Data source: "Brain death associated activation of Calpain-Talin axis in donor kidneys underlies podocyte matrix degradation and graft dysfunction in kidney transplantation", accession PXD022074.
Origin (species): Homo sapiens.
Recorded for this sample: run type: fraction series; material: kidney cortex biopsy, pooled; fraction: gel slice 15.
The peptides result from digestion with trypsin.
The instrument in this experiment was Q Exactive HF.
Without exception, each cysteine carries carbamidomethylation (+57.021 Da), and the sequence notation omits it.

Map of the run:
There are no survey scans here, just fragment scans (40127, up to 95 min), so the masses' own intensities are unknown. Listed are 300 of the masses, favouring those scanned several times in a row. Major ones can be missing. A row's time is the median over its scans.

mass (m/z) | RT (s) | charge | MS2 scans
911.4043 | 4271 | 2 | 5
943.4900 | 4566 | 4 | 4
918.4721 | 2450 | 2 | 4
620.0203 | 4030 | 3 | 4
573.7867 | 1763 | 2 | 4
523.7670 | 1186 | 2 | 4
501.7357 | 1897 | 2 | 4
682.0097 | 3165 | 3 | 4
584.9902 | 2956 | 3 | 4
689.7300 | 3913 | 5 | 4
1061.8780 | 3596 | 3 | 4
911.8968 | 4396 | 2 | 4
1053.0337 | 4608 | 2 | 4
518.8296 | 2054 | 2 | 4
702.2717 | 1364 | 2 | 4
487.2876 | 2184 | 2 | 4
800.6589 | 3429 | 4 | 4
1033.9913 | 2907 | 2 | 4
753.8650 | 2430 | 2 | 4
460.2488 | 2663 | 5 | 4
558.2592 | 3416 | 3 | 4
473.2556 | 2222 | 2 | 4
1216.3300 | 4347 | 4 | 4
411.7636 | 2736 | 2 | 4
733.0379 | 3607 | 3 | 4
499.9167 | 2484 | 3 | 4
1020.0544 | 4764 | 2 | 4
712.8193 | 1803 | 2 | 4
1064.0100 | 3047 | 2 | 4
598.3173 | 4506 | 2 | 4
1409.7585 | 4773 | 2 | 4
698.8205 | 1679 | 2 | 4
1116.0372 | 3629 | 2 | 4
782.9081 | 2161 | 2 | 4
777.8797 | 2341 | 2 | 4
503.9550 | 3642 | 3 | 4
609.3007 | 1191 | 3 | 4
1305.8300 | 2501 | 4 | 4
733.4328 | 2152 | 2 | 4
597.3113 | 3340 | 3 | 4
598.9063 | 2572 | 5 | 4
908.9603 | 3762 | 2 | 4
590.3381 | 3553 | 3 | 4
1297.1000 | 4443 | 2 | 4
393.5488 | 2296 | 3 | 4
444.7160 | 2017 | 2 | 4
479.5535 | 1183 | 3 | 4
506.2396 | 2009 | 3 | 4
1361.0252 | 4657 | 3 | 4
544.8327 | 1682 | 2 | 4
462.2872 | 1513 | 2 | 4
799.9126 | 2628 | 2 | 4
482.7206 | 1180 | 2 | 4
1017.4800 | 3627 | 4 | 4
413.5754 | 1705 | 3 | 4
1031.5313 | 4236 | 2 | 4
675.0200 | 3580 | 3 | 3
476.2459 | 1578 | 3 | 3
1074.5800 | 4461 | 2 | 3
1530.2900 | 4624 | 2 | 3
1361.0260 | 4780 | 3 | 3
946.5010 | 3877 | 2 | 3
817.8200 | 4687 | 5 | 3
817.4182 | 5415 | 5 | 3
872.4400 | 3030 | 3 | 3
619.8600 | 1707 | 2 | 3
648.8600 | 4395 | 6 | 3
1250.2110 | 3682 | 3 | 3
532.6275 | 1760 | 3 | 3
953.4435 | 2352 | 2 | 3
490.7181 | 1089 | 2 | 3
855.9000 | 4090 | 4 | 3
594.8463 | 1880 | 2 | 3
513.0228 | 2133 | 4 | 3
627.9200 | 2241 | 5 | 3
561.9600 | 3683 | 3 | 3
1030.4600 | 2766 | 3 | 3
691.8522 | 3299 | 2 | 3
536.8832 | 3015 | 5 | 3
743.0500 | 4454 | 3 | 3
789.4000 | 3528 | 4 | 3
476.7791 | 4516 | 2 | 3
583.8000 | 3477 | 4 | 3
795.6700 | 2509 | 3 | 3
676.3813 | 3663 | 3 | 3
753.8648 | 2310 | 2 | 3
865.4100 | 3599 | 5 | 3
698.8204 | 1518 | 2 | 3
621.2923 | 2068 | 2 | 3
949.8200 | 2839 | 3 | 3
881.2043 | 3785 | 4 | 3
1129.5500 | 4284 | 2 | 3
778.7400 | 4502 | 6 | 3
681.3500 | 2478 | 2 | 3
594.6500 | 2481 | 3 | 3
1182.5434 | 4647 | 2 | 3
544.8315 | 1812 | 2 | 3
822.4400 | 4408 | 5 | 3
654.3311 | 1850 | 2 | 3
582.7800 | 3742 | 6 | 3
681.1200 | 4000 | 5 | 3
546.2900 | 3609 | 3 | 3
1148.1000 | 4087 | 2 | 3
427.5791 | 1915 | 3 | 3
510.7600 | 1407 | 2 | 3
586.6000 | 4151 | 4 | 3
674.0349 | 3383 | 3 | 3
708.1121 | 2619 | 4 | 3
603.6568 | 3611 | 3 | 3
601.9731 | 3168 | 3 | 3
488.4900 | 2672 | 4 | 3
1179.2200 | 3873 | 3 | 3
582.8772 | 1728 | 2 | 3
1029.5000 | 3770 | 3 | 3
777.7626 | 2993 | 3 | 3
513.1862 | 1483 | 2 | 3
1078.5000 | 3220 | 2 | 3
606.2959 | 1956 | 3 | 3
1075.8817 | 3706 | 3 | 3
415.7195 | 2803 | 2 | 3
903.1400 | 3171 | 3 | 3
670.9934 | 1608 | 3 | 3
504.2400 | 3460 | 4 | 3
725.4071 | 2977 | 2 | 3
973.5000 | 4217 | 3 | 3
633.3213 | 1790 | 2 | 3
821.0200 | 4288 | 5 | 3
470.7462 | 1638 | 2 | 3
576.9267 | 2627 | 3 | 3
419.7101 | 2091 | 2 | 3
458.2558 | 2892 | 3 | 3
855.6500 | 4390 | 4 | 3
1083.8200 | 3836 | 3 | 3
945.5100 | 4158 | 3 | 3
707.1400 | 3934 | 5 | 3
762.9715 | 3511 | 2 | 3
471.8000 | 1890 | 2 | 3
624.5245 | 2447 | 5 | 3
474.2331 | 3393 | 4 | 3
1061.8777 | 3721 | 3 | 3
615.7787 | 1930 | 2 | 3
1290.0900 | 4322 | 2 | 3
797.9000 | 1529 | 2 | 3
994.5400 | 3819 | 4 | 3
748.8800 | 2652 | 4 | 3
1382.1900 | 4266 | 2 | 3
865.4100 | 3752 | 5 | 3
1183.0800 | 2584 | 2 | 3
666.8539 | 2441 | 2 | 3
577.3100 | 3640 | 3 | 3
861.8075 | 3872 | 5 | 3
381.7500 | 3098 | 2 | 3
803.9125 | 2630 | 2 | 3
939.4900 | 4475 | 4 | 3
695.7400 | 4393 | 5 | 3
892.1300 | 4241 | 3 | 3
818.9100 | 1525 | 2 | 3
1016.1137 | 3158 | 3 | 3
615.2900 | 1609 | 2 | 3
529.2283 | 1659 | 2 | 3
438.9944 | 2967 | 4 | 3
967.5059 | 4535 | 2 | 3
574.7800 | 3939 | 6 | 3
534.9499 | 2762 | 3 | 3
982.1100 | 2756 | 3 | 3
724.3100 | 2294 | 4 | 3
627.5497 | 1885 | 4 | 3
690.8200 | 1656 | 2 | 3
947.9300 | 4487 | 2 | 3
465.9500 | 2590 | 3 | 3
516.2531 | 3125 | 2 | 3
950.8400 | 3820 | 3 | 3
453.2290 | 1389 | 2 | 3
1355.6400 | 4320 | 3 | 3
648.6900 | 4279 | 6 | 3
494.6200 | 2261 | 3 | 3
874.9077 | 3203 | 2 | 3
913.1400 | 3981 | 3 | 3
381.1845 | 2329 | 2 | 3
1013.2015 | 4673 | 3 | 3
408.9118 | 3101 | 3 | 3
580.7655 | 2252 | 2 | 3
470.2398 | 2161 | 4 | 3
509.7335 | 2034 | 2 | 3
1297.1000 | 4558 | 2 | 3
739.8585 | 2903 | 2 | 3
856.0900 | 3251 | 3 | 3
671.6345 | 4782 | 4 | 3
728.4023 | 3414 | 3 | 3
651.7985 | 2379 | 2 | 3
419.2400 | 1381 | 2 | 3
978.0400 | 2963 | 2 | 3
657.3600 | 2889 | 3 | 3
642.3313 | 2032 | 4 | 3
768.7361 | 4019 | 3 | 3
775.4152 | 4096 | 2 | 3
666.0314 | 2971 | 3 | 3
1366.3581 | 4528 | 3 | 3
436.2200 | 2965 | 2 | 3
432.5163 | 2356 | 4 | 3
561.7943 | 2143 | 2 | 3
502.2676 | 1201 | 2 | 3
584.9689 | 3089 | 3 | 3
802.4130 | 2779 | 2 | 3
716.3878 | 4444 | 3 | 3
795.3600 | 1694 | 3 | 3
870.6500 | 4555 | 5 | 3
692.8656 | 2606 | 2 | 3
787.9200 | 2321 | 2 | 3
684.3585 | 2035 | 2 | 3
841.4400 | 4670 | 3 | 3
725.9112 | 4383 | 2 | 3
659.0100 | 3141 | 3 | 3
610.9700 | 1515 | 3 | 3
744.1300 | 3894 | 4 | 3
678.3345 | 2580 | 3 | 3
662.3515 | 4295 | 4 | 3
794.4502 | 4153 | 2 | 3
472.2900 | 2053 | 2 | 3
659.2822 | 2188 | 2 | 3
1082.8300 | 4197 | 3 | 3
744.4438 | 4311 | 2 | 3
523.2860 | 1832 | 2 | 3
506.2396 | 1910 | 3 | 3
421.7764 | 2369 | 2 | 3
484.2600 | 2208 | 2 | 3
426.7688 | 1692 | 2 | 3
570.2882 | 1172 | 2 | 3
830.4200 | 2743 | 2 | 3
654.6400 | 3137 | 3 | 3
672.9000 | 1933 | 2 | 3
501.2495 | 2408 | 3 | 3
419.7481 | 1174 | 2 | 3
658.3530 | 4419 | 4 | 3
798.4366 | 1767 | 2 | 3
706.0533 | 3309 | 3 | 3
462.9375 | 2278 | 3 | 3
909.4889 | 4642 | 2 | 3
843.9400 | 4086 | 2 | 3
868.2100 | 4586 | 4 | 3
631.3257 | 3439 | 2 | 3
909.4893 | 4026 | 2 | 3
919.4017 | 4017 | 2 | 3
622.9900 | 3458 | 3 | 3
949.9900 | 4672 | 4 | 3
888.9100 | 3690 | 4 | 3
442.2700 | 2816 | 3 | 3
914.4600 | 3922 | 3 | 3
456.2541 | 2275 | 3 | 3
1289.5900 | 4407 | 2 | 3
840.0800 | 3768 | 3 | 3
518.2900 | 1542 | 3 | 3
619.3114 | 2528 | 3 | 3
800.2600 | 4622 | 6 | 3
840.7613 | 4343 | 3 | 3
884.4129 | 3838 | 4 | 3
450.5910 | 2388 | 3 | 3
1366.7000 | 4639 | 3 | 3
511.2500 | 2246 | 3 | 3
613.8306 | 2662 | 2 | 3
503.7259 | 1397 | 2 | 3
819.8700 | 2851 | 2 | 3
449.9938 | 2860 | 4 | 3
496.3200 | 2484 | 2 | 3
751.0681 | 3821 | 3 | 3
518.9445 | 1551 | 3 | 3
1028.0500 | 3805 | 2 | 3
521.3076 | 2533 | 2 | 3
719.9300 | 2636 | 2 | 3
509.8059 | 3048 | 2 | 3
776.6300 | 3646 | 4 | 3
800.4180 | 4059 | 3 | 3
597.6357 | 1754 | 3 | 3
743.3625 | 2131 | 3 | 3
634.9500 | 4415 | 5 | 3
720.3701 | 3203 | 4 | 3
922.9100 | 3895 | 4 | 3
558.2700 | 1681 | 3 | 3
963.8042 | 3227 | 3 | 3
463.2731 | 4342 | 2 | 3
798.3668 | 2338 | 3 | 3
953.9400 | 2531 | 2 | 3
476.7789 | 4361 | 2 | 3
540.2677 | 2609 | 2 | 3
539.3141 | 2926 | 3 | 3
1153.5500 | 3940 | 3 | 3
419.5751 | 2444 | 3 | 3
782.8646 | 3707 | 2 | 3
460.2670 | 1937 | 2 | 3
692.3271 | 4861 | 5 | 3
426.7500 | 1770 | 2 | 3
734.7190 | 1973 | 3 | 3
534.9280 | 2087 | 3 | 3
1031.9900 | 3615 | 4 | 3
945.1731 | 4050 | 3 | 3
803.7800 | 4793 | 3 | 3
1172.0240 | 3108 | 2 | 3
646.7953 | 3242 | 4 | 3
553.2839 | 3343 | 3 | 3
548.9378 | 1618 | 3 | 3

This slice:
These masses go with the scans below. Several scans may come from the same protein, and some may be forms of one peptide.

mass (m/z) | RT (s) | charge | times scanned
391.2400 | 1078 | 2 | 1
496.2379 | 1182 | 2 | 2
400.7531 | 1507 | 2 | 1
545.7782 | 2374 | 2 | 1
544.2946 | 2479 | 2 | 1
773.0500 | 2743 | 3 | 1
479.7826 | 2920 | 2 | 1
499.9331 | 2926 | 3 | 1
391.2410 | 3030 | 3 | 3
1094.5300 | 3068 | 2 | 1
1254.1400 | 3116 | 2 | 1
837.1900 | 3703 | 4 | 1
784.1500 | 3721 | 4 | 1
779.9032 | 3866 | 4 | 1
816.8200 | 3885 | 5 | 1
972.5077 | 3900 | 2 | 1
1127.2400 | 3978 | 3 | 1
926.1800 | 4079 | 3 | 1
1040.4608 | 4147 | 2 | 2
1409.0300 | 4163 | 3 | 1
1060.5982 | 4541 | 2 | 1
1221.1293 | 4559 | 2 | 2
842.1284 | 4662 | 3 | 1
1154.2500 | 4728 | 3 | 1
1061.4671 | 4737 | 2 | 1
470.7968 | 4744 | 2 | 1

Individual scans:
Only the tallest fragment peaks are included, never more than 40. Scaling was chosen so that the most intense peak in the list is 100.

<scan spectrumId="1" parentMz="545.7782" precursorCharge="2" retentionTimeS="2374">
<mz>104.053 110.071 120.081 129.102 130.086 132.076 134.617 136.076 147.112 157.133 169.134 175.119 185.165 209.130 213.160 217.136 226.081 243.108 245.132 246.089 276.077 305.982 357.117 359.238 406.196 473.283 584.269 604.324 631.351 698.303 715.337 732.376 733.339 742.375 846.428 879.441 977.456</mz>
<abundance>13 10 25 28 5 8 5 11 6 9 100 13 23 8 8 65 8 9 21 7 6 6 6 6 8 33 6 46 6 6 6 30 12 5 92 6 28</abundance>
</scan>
Best candidate: LMNQMNARL
Confidence: very strong
Protein: Hydroxysteroid dehydrogenase-like protein 2 (HSDL2, Q6YN16)
Identified fragments: y3 359.238, y4 473.283, y5 604.324, y6 732.376, y7 846.428, y8 977.456, b2 245.132, a2 217.136, internal NQ 243.108, internal MN 246.089, imm M 104.053

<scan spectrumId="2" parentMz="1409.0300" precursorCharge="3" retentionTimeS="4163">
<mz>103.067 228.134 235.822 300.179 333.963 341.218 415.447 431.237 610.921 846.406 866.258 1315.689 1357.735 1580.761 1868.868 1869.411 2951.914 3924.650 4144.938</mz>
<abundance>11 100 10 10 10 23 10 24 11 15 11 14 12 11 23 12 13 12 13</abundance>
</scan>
Best candidate: LNLFTTDEEEEQAALTRPEELSYEVINIQATQDQQR isolated at M+3
Confidence: very weak
Alternatives: LNLFTTDEEEEQAALTRPEELSYEVIN[Deamidated]IQATQDQQR isolated at M+2 [very weak]; LNLFTTDEEEEQAALTRPEELSYEVINIQ[Deamidated]ATQDQQR isolated at M+2 [very weak]
Protein: Protein OSCP1 (OSCP1, Q8WVF1), if the peptide is right
Identified fragments for the leading candidate: y3 431.237, y7 846.406, b2 228.134, b3 341.218

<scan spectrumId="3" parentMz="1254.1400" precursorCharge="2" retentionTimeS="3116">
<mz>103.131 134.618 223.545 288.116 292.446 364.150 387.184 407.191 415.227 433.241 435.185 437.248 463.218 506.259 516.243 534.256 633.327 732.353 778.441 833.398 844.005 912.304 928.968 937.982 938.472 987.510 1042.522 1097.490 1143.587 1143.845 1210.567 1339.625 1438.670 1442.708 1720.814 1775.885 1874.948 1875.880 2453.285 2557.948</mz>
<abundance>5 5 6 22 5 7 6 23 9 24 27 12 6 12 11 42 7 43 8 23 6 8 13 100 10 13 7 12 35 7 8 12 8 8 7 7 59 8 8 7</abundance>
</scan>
Best candidate: ATDFVVPGPGKVEITYTPSDGTQK
Confidence: strong
Protein: Isocitrate dehydrogenase [NADP] cytoplasmic (IDH1, O75874)
Identified fragments: y4 433.241, y7 732.353, y8 833.398, y10 1097.490, y12 1339.625, y18 1874.948, y18++ 937.982, y19++ 987.510, b3 288.116, b4 435.185, b5 534.256, b6 633.327, y4-H2O 415.227, y18-H2O++ 928.968, b5-H2O 516.243, a4 407.191, a5 506.259, internal TDF 364.150, internal PGPGK 437.248, internal TDFV 463.218

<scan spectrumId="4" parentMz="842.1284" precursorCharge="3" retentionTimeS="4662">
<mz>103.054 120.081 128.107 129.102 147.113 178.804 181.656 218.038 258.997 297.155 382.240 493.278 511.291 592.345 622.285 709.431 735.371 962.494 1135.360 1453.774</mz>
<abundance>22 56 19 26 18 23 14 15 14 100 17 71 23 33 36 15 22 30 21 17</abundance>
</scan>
Best candidate: [Delta:H(2)C(2)]-VGNLTVVGKEPESILQVLSQMEK
Confidence: weak
Protein: Aspartate aminotransferase, cytoplasmic (GOT1, P17174), if the peptide is right
Identified fragments: y1 147.113, y5 622.285, y6 735.371, y8 962.494, b3 297.155, b5 511.291, b7 709.431, y1-H2O 129.102, b5-H2O 493.278, b6-H2O 592.345

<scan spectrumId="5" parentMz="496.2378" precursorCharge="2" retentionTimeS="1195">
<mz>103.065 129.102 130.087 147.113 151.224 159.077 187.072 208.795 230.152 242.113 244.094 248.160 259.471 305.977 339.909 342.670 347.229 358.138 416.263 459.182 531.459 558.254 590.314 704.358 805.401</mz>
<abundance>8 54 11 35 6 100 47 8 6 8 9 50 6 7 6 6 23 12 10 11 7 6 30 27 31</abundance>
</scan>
Best candidate: DATNDQVTK
Confidence: very strong
Protein: Isocitrate dehydrogenase [NADP] cytoplasmic (IDH1, O75874)
Identified fragments: y1 147.113, y2 248.160, y3 347.229, y5 590.314, y6 704.358, y7 805.401, b2 187.072, y1-H2O 129.102, y1-NH3 130.087, y2-H2O 230.152, a2 159.077, internal DQ 244.094, internal NDQ 358.138, internal TNDQ 459.182

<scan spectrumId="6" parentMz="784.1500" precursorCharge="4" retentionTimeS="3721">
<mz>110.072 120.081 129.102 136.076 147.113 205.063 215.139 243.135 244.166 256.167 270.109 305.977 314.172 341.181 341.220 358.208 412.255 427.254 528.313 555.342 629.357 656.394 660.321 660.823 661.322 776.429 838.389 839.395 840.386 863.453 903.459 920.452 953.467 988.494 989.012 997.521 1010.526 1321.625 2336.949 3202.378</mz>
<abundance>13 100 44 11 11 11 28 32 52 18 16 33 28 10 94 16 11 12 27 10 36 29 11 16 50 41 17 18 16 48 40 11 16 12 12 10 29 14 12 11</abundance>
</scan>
Best candidate: LEALKTPGTWNHITDQIGM[Oxidation]FSFTGLNPK isolated at M+1
Confidence: strong
Alternatives: LEALKTPGTWN[Deamidated]HITDQIGM[Oxidation]FSFTGLNPK [very weak]
Protein: Aspartate aminotransferase, cytoplasmic (GOT1, P17174)
Identified fragments for the leading candidate: y1 147.113, y2 244.166, y3 358.208, y5 528.313, y6 629.357, y7 776.429, y8 863.453, y9 1010.526, b2 243.135, b3 314.172, b4 427.254, b5 555.342, b6 656.394, b16++ 903.459, y1-H2O 129.102, y3-NH3 341.181, a2 215.139, internal GM[Oxidation] 205.063, imm H 110.072, imm F 120.081

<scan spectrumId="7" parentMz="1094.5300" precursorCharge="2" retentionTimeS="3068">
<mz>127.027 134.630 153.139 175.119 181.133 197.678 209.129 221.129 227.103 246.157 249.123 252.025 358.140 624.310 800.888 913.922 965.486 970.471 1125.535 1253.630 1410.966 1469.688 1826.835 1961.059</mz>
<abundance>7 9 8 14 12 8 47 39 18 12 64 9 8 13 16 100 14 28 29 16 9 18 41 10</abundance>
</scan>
Best candidate: TFLPEMSEKCEVLQYSAR
Confidence: very strong
Protein: NADH dehydrogenase [ubiquinone] 1 alpha subcomplex subunit 10, mitochondrial (NDUFA10, O95299)
Identified fragments: y1 175.119, y2 246.157, y5 624.310, y9 1125.535, y10 1253.630, y12 1469.688, y13++ 800.888, y15 1826.835, y15++ 913.922, y16++ 970.471, b2 249.123, a2 221.129, internal PE 227.103, internal PEM 358.140

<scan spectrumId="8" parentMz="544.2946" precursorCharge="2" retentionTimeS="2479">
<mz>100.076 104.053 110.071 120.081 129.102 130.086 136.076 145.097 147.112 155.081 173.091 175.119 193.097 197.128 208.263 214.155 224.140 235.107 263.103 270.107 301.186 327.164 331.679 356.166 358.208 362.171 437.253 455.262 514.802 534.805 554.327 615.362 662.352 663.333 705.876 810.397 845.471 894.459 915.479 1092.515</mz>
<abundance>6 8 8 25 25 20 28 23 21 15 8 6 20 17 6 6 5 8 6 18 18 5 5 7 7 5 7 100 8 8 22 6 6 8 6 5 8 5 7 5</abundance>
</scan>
Best candidate: ATDFVVPGPGK
Confidence: very strong
Protein: Isocitrate dehydrogenase [NADP] cytoplasmic (IDH1, O75874)
Identified fragments: y1 147.112, y3 301.186, y4 358.208, y5 455.262, y6 554.327, b2 173.091, y1-H2O 129.102, y1-NH3 130.086, b2-H2O 155.081, b3-H2O 270.107, a2 145.097, internal VP 197.128, internal DF-CO 235.107, internal DF 263.103, internal DFV 362.171, imm F 120.081

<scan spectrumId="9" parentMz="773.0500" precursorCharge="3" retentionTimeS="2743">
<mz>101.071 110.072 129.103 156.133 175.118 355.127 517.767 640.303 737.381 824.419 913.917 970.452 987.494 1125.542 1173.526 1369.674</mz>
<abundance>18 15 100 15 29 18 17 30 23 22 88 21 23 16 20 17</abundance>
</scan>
Best candidate: KTFLPEMSEKCEVLQYSAR isolated at M+1
Confidence: strong
Protein: NADH dehydrogenase [ubiquinone] 1 alpha subcomplex subunit 10, mitochondrial (NDUFA10, O95299)
Identified fragments: y1 175.118, y6 737.381, y9 1125.542, y15++ 913.917, y16++ 970.452, imm Q 101.071

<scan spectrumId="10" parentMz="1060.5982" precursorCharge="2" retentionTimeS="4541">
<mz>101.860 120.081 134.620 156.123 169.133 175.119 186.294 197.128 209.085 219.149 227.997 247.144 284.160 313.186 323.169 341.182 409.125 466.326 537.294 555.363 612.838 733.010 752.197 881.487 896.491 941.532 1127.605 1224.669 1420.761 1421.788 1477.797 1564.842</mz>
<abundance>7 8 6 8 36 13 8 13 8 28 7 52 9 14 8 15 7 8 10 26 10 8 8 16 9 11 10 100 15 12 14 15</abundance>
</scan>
Best candidate: FVLPVSGPVPWGTEVPGLIR
Confidence: strong
Protein: Protein OSCP1 (OSCP1, Q8WVF1)
Identified fragments: y1 175.119, y5 555.363, y9 941.532, y10 1127.605, y11 1224.669, y11++ 612.838, y14 1477.797, y15 1564.842, b2 247.144, a2 219.149, internal PV-CO 169.133, internal PV 197.128, internal PVS 284.160, internal PVSG 341.182, imm F 120.081

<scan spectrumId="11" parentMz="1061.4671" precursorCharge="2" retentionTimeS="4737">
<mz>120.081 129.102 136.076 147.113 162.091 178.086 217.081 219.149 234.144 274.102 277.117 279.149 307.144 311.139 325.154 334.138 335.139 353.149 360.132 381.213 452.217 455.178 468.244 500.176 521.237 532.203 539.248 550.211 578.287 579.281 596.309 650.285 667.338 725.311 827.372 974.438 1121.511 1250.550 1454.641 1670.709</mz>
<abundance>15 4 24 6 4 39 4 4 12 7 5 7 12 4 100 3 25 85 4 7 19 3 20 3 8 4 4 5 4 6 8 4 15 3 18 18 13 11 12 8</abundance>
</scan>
Best candidate: [Acetyl]-YFVSEGFEFFCAQSFSK
Confidence: moderate
Protein: Aspartate aminotransferase, cytoplasmic (GOT1, P17174), if the peptide is right
Identified fragments: y1 147.113, y2 234.144, y3 381.213, y4 468.244, y5 596.309, y6 667.338, y7 827.372, y8 974.438, y9 1121.511, y10 1250.550, y12 1454.641, y14 1670.709, b2 353.149, b3 452.217, b4 539.248, b6 725.311, y1-H2O 129.102, y5-H2O 578.287, y5-NH3 579.281, b2-H2O 335.139, b4-H2O 521.237, b5-H2O 650.285, a1 178.086, a2 325.154, internal SE 217.081, internal SEG 274.102, internal FE 277.117, internal EGF 334.138, internal CAQ 360.132, internal FFC 455.178, imm F 120.081, imm Y 136.076

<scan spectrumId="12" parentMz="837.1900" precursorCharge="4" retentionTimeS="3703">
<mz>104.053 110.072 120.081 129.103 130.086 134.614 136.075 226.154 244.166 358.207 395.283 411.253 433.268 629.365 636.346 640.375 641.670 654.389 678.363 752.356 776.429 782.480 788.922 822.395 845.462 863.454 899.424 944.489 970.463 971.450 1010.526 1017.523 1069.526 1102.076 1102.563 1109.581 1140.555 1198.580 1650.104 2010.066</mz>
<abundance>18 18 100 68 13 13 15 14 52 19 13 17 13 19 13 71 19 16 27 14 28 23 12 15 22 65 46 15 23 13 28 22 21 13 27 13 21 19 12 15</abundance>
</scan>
Best candidate: ARLEALKTPGTWN[Deamidated]HITDQIGMFSFTGLNPK isolated at M+1
Confidence: strong
Protein: Aspartate aminotransferase, cytoplasmic (GOT1, P17174)
Identified fragments: y2 244.166, y3 358.207, y6 629.365, y7 776.429, y8 863.454, y9 1010.526, y11 1198.580, b6 654.389, b7 782.480, b14++ 788.922, b15++ 845.462, b18++ 1017.523, b20++ 1102.563, y1-H2O 129.103, y1-NH3 130.086, y2-H2O 226.154, b8-H2O++ 433.268, b17-H2O++ 944.489, imm M 104.053, imm H 110.072, imm F 120.081

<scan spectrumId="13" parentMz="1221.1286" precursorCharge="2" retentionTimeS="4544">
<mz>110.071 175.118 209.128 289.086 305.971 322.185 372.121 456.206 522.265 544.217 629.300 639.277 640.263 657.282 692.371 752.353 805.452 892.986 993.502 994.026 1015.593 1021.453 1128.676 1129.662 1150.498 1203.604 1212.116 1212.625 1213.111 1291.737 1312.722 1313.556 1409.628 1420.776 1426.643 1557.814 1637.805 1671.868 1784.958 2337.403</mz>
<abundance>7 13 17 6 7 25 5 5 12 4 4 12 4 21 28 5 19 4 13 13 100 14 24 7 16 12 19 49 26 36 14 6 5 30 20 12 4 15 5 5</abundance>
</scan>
Best candidate: [Acetyl]-IANDNSLNHEYLPILGLAEFR
Confidence: moderate
Protein: Aspartate aminotransferase, cytoplasmic (GOT1, P17174), if the peptide is right
Identified fragments: y1 175.118, y2 322.185, y4 522.265, y6 692.371, y7 805.452, y9 1015.593, y10 1128.676, y11 1291.737, y12 1420.776, y13 1557.814, y14 1671.868, y15 1784.958, y15++ 892.986, y17++ 993.502, b4 456.206, b6 657.282, b9 1021.453, b10 1150.498, b11 1313.556, b12 1426.643, b2-H2O 209.128, b6-H2O 639.277, b6-NH3 640.263, b7-H2O 752.353, b12-NH3 1409.628, precursor-H2O++ 1212.116, precursor-NH3++ 1212.625, imm H 110.071

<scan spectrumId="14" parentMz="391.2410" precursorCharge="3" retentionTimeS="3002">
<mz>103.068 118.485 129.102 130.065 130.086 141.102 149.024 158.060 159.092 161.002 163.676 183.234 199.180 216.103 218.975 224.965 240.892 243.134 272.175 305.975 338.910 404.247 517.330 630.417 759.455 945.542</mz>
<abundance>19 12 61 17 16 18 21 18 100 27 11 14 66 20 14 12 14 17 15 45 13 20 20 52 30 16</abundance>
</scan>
Best candidate: IIWELIKEK
Confidence: very strong
Protein: Isocitrate dehydrogenase [NADP] cytoplasmic (IDH1, O75874)
Identified fragments: y3 404.247, y4 517.330, y5 630.417, y6 759.455, y1-H2O 129.102, y1-NH3 130.086, y2-NH3++ 130.065, a2 199.180, internal EL 243.134, imm W 159.092

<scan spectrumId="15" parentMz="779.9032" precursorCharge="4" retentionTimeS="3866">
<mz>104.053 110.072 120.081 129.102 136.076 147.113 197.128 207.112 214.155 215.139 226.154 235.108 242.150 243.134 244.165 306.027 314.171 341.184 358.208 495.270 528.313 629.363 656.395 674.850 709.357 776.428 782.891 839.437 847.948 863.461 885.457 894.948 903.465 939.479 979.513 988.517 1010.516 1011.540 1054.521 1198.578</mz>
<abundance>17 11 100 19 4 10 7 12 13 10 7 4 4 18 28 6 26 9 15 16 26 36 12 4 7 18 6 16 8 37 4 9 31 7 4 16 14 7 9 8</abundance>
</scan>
Best candidate: LEALKTPGTWNHITDQIGMFSFTGLNPK
Confidence: very strong
Protein: Aspartate aminotransferase, cytoplasmic (GOT1, P17174)
Identified fragments: y1 147.113, y2 244.165, y3 358.208, y5 528.313, y6 629.363, y7 776.428, y8 863.461, y9 1010.516, y11 1198.578, b2 243.134, b3 314.171, b6 656.395, b12++ 674.850, b15++ 839.437, b16++ 903.465, b18++ 988.517, y1-H2O 129.102, y2-H2O 226.154, y3-NH3 341.184, b16-NH3++ 894.948, b18-H2O++ 979.513, a2 215.139, internal FS-CO 207.112, internal QI-CO 214.155, internal FS 235.108, internal QI 242.150, imm M 104.053, imm H 110.072, imm F 120.081

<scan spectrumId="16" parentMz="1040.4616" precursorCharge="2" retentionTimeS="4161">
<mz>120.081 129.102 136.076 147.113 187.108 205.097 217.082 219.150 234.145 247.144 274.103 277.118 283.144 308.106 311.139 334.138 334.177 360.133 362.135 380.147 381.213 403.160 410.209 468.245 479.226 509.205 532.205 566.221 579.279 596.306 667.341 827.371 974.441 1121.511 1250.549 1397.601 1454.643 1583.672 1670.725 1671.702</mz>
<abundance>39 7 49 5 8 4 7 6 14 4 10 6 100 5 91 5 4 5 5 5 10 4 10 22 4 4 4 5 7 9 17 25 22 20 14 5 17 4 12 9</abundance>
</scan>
Best candidate: YFVSEGFEFFCAQSFSK
Confidence: very strong
Protein: Aspartate aminotransferase, cytoplasmic (GOT1, P17174)
Identified fragments: y1 147.113, y2 234.145, y3 381.213, y4 468.245, y5 596.306, y6 667.341, y7 827.371, y8 974.441, y9 1121.511, y10 1250.549, y12 1454.643, y13 1583.672, y14 1670.725, b2 311.139, b3 410.209, y1-H2O 129.102, y5-NH3 579.279, b4-H2O 479.226, a2 283.144, internal VS 187.108, internal GF 205.097, internal SE 217.082, internal FV-CO 219.150, internal FV 247.144, internal SEG 274.103, internal FE 277.118, internal FC 308.106, internal EGF 334.138, internal FVS 334.177, internal CAQ 360.133, imm F 120.081, imm Y 136.076

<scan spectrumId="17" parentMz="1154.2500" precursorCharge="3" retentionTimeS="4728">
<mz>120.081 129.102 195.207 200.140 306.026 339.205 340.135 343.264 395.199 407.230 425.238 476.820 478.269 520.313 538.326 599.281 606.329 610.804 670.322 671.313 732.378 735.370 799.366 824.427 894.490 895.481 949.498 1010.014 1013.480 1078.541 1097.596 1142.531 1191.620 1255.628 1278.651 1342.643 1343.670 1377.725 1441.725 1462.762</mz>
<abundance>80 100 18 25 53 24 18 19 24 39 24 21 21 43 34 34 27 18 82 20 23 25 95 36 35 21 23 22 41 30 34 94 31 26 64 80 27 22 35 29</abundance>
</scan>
Best candidate: AKLDNNKELAFFANALEEVSIETIEAGFM[Oxidation]TK isolated at M+1
Confidence: strong
Protein: Isocitrate dehydrogenase [NADP] cytoplasmic (IDH1, O75874)
Identified fragments: y3 395.199, y5 599.281, y6 670.322, y7 799.366, y9 1013.480, y10 1142.531, y11 1255.628, y12 1342.643, y13 1441.725, b2 200.140, b10 1097.596, b13 1462.762, b15++ 824.427, b18++ 1010.014, y1-H2O 129.102, y4-CH4SO 478.269, y7-CH4SO 735.370, y9-CH4SO 949.498, y10-CH4SO 1078.541, y11-CH4SO 1191.620, y12-CH4SO 1278.651, y13-CH4SO 1377.725, b8-H2O 895.481, imm F 120.081

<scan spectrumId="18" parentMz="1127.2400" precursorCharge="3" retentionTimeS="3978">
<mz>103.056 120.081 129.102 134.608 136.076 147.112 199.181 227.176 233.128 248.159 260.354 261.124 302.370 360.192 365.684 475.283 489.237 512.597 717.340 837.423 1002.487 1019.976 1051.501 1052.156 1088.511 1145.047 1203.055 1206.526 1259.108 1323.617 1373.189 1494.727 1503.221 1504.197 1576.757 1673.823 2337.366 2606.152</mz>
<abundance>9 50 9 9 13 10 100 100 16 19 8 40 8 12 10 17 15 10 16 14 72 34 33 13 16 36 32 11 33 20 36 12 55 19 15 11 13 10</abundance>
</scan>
Best candidate: LIFPYVELDLHSYDLGIENRDATNDQVTK isolated at M+1
Confidence: strong
Protein: Isocitrate dehydrogenase [NADP] cytoplasmic (IDH1, O75874)
Identified fragments: y1 147.112, y2 248.159, y4 475.283, y15 1673.823, y15++ 837.423, y18++ 1019.976, y19++ 1088.511, y20++ 1145.047, y22++ 1259.108, y23++ 1323.617, y26++ 1503.221, y26+++ 1002.487, y27++ 1576.757, y27+++ 1051.501, b2 227.176, y1-H2O 129.102, y26-NH3++ 1494.727, a2 199.181, internal PY-CO 233.128, internal PY 261.124, internal PYV 360.192, internal PYVELD 717.340, imm F 120.081, imm Y 136.076

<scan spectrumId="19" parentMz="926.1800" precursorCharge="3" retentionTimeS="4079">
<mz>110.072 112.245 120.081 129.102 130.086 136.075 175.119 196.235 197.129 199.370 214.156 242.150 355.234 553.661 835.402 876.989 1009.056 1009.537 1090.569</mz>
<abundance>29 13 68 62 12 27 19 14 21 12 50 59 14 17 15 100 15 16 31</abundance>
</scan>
Best candidate: QLLQLYLQALEKEGSLLSKQEESK isolated at M+1
Confidence: weak
Protein: DNA fragmentation factor subunit alpha (DFFA, O00273), if the peptide is right
Identified fragments: y7 835.402, y18++ 1009.056, y19++ 1090.569, b2 242.150, b3 355.234, y1-H2O 129.102, y1-NH3 130.086, a2 214.156, imm Y 136.075

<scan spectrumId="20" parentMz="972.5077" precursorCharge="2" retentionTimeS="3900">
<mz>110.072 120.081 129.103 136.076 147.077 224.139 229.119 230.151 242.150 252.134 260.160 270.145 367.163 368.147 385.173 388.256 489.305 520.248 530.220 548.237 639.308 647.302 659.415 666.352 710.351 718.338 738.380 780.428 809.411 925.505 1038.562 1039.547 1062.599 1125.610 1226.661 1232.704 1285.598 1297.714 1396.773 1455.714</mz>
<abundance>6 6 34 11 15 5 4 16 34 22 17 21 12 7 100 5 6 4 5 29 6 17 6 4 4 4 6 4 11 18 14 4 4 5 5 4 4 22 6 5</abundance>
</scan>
Best candidate: [Acetyl]-NLDYVATSIHEAVTKIQ
Confidence: strong
Protein: Aspartate aminotransferase, cytoplasmic (GOT1, P17174)
Identified fragments: y1 147.077, y2 260.160, y3 388.256, y4 489.305, y6 659.415, y8 925.505, y10 1125.610, y11 1226.661, y12 1297.714, y13 1396.773, y14++ 780.428, b2 270.145, b3 385.173, b4 548.237, b5 647.302, b6 718.338, b11 1285.598, b13 1455.714, b2-H2O 252.134, b3-H2O 367.163, b3-NH3 368.147, b4-H2O 530.220, a2 242.150, internal LD 229.119, internal TK 230.151, imm H 110.072, imm Y 136.076

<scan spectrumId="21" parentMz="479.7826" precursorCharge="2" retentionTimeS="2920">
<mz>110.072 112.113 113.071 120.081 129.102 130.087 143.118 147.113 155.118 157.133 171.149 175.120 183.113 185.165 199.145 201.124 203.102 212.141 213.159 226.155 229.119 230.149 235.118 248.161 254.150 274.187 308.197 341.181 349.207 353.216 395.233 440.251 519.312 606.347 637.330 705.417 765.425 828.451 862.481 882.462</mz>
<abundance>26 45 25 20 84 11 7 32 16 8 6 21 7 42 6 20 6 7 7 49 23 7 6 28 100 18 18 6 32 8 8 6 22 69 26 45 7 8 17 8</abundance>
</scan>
Best candidate: [Delta:H(2)C(2)]-INVSGLTTK
Confidence: strong
Protein: Aspartate aminotransferase, cytoplasmic (GOT1, P17174)
Identified fragments: y1 147.113, y2 248.161, y3 349.207, y5 519.312, y6 606.347, y7 705.417, b2 254.150, b3 353.216, b4 440.251, y1-H2O 129.102, y1-NH3 130.087, y2-H2O 230.149, a1 112.113, a2 226.155, internal TT 203.102

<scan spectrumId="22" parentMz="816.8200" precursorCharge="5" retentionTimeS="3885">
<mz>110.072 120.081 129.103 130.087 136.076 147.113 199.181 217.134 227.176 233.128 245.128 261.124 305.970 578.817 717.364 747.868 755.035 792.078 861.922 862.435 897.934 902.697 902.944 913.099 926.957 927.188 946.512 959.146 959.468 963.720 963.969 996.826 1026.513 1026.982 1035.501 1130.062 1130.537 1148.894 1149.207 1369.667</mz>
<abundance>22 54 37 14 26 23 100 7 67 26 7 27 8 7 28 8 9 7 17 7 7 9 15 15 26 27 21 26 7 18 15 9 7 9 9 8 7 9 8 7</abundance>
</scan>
Best candidate: LIFPYVELDLHSYDLGIENRDATNDQVTKDAAEAIK isolated at M+3
Confidence: weak
Protein: Isocitrate dehydrogenase [NADP] cytoplasmic (IDH1, O75874), if the peptide is right
Identified fragments: y1 147.113, y7 717.364, y9 946.512, y21++ 1130.062, y25+++ 913.099, b2 227.176, y1-H2O 129.103, y1-NH3 130.087, y11-NH3++ 578.817, a2 199.181, internal FP-CO 217.134, internal PY-CO 233.128, internal FP 245.128, internal PY 261.124, imm H 110.072, imm F 120.081, imm Y 136.076

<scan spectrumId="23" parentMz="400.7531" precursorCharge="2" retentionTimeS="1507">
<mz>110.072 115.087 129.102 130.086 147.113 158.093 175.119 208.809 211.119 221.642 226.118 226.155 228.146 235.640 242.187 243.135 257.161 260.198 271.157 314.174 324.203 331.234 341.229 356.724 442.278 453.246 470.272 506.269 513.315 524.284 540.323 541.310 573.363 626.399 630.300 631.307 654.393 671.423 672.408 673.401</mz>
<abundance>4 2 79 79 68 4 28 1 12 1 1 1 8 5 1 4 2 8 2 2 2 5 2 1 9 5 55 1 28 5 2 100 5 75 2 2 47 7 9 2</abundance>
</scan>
Best candidate: ARLEALK
Confidence: very strong
Protein: Aspartate aminotransferase, cytoplasmic (GOT1, P17174) (or a close relative)
Identified fragments: y1 147.113, y2 260.198, y3 331.234, y5 573.363, b2 228.146, b3 341.229, b4 470.272, b4++ 235.640, b5 541.310, b5++ 271.157, b6 654.393, y1-H2O 129.102, y1-NH3 130.086, y2-H2O 242.187, y6-NH3++ 356.724, b2-NH3 211.119, b3-NH3 324.203, b4-NH3 453.246, b5-NH3 524.284, a4 442.278, a5 513.315, a6 626.399, internal LE 243.135, internal LEA 314.174

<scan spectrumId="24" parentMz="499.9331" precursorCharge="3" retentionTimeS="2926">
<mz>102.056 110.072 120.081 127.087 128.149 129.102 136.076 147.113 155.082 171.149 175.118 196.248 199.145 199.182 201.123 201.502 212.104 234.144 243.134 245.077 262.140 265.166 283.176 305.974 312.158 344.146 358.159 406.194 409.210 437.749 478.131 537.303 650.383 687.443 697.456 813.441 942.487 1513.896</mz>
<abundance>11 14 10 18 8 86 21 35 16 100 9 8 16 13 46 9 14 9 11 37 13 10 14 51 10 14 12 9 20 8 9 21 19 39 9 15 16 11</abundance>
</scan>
Best candidate: VVEDIEYLKFDK
Confidence: very strong
Protein: NADH dehydrogenase [ubiquinone] 1 alpha subcomplex subunit 10, mitochondrial (NDUFA10, O95299)
Identified fragments: y1 147.113, y2 262.140, y3 409.210, y4 537.303, y5 650.383, y6 813.441, y7 942.487, b2 199.145, y1-H2O 129.102, a2 171.149, internal VED 344.146, internal EDI 358.159, internal IEY 406.194, imm E 102.056, imm F 120.081, imm Y 136.076

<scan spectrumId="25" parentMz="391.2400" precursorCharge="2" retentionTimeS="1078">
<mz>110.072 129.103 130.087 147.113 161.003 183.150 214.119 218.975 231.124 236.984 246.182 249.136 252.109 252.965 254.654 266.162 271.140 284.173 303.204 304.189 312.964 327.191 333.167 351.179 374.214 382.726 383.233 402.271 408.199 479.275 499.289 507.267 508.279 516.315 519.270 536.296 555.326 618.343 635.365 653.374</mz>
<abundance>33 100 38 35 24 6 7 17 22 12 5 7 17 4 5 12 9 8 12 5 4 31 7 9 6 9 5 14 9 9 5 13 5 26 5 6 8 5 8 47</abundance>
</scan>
Best candidate: KHNVGVK
Confidence: strong
Protein: Isocitrate dehydrogenase [NADP] cytoplasmic (IDH1, O75874)
Identified fragments: y1 147.113, y2 246.182, y3 303.204, y4 402.271, y5 516.315, y6 653.374, y6++ 327.191, b2 266.162, b4 479.275, b5 536.296, b6 635.365, y1-H2O 129.103, y1-NH3 130.087, y5-NH3 499.289, b2-NH3 249.136, b5-NH3 519.270, b6-NH3 618.343, precursor-NH3++ 382.726, internal NV 214.119, internal HN 252.109, internal NVG 271.140, internal HNV 351.179, internal HNVG 408.199, imm H 110.072

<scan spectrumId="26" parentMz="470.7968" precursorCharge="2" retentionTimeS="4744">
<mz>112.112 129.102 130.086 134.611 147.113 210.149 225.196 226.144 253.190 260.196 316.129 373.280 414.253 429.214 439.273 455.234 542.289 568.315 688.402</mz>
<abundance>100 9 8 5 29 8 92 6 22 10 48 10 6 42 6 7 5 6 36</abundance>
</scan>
Best candidate: [Delta:H(2)C(2)]-IIWELIK
Confidence: strong
Protein: Isocitrate dehydrogenase [NADP] cytoplasmic (IDH1, O75874)
Identified fragments: y1 147.113, y2 260.196, y3 373.280, y5 688.402, b2 253.190, b3 439.273, b4 568.315, y1-H2O 129.102, y1-NH3 130.086, a1 112.112, a2 225.196, internal WE 316.129, internal IWE 429.214

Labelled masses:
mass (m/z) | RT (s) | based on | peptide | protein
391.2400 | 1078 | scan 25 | KHNVGVK | IDH1
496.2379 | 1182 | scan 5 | DATNDQVTK | IDH1
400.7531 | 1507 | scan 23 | ARLEALK | GOT1 (or a close relative)
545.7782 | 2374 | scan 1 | LMNQMNARL | HSDL2
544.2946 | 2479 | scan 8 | ATDFVVPGPGK | IDH1
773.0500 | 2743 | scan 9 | KTFLPEMSEKCEVLQYSAR isolated at M+1 | NDUFA10
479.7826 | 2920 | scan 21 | [Delta:H(2)C(2)]-INVSGLTTK | GOT1
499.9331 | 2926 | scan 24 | VVEDIEYLKFDK | NDUFA10
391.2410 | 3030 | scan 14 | IIWELIKEK | IDH1
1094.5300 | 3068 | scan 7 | TFLPEMSEKCEVLQYSAR | NDUFA10
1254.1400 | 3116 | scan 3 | ATDFVVPGPGKVEITYTPSDGTQK | IDH1
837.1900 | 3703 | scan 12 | ARLEALKTPGTWN[Deamidated]HITDQIGMFSFTGLNPK isolated at M+1 | GOT1
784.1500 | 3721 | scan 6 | LEALKTPGTWNHITDQIGM[Oxidation]FSFTGLNPK isolated at M+1 | GOT1
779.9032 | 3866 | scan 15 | LEALKTPGTWNHITDQIGMFSFTGLNPK | GOT1
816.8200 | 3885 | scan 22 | LIFPYVELDLHSYDLGIENRDATNDQVTKDAAEAIK isolated at M+3 (uncertain) | IDH1, if the peptide is right
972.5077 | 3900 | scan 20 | [Acetyl]-NLDYVATSIHEAVTKIQ | GOT1
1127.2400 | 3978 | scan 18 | LIFPYVELDLHSYDLGIENRDATNDQVTK isolated at M+1 | IDH1
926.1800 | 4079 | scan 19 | QLLQLYLQALEKEGSLLSKQEESK isolated at M+1 (uncertain) | DFFA, if the peptide is right
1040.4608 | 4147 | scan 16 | YFVSEGFEFFCAQSFSK | GOT1
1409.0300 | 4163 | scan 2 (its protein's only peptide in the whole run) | LNLFTTDEEEEQAALTRPEELSYEVINIQATQDQQR isolated at M+3 (only a guess) | OSCP1, if the peptide is right (rests on one peptide)
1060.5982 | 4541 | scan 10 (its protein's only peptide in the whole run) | FVLPVSGPVPWGTEVPGLIR | OSCP1 (rests on one peptide)
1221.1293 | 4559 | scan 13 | [Acetyl]-IANDNSLNHEYLPILGLAEFR (uncertain) | GOT1, if the peptide is right
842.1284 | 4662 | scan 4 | [Delta:H(2)C(2)]-VGNLTVVGKEPESILQVLSQMEK (only a guess) | GOT1, if the peptide is right
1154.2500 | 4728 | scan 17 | AKLDNNKELAFFANALEEVSIETIEAGFM[Oxidation]TK isolated at M+1 | IDH1
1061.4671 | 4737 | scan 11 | [Acetyl]-YFVSEGFEFFCAQSFSK (uncertain) | GOT1, if the peptide is right
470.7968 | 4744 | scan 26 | [Delta:H(2)C(2)]-IIWELIK | IDH1

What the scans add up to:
- Scans 3, 5, 8, 14, 17, 18, 25 and 26: 8 peptides of Isocitrate dehydrogenase [NADP] cytoplasmic (IDH1, O75874). These scans cover residues 21-58, 66-72, 141-164 and 344-374 of its 414 residues. Scan 22 may belong here too.
- Scans 6, 12, 15, 16, 20, 21 and 23: 6 peptides of Aspartate aminotransferase, cytoplasmic (GOT1, P17174). These scans cover residues 243-259, 340-369 and 388-413 of its 413 residues. 1 of the peptides could also come from a close relative. Scans 4, 11 and 13 may belong here too.
- Scans 7, 9 and 24: 3 peptides of NADH dehydrogenase [ubiquinone] 1 alpha subcomplex subunit 10, mitochondrial (NDUFA10, O95299). These scans cover residues 243-261 and 269-280 of its 355 residues.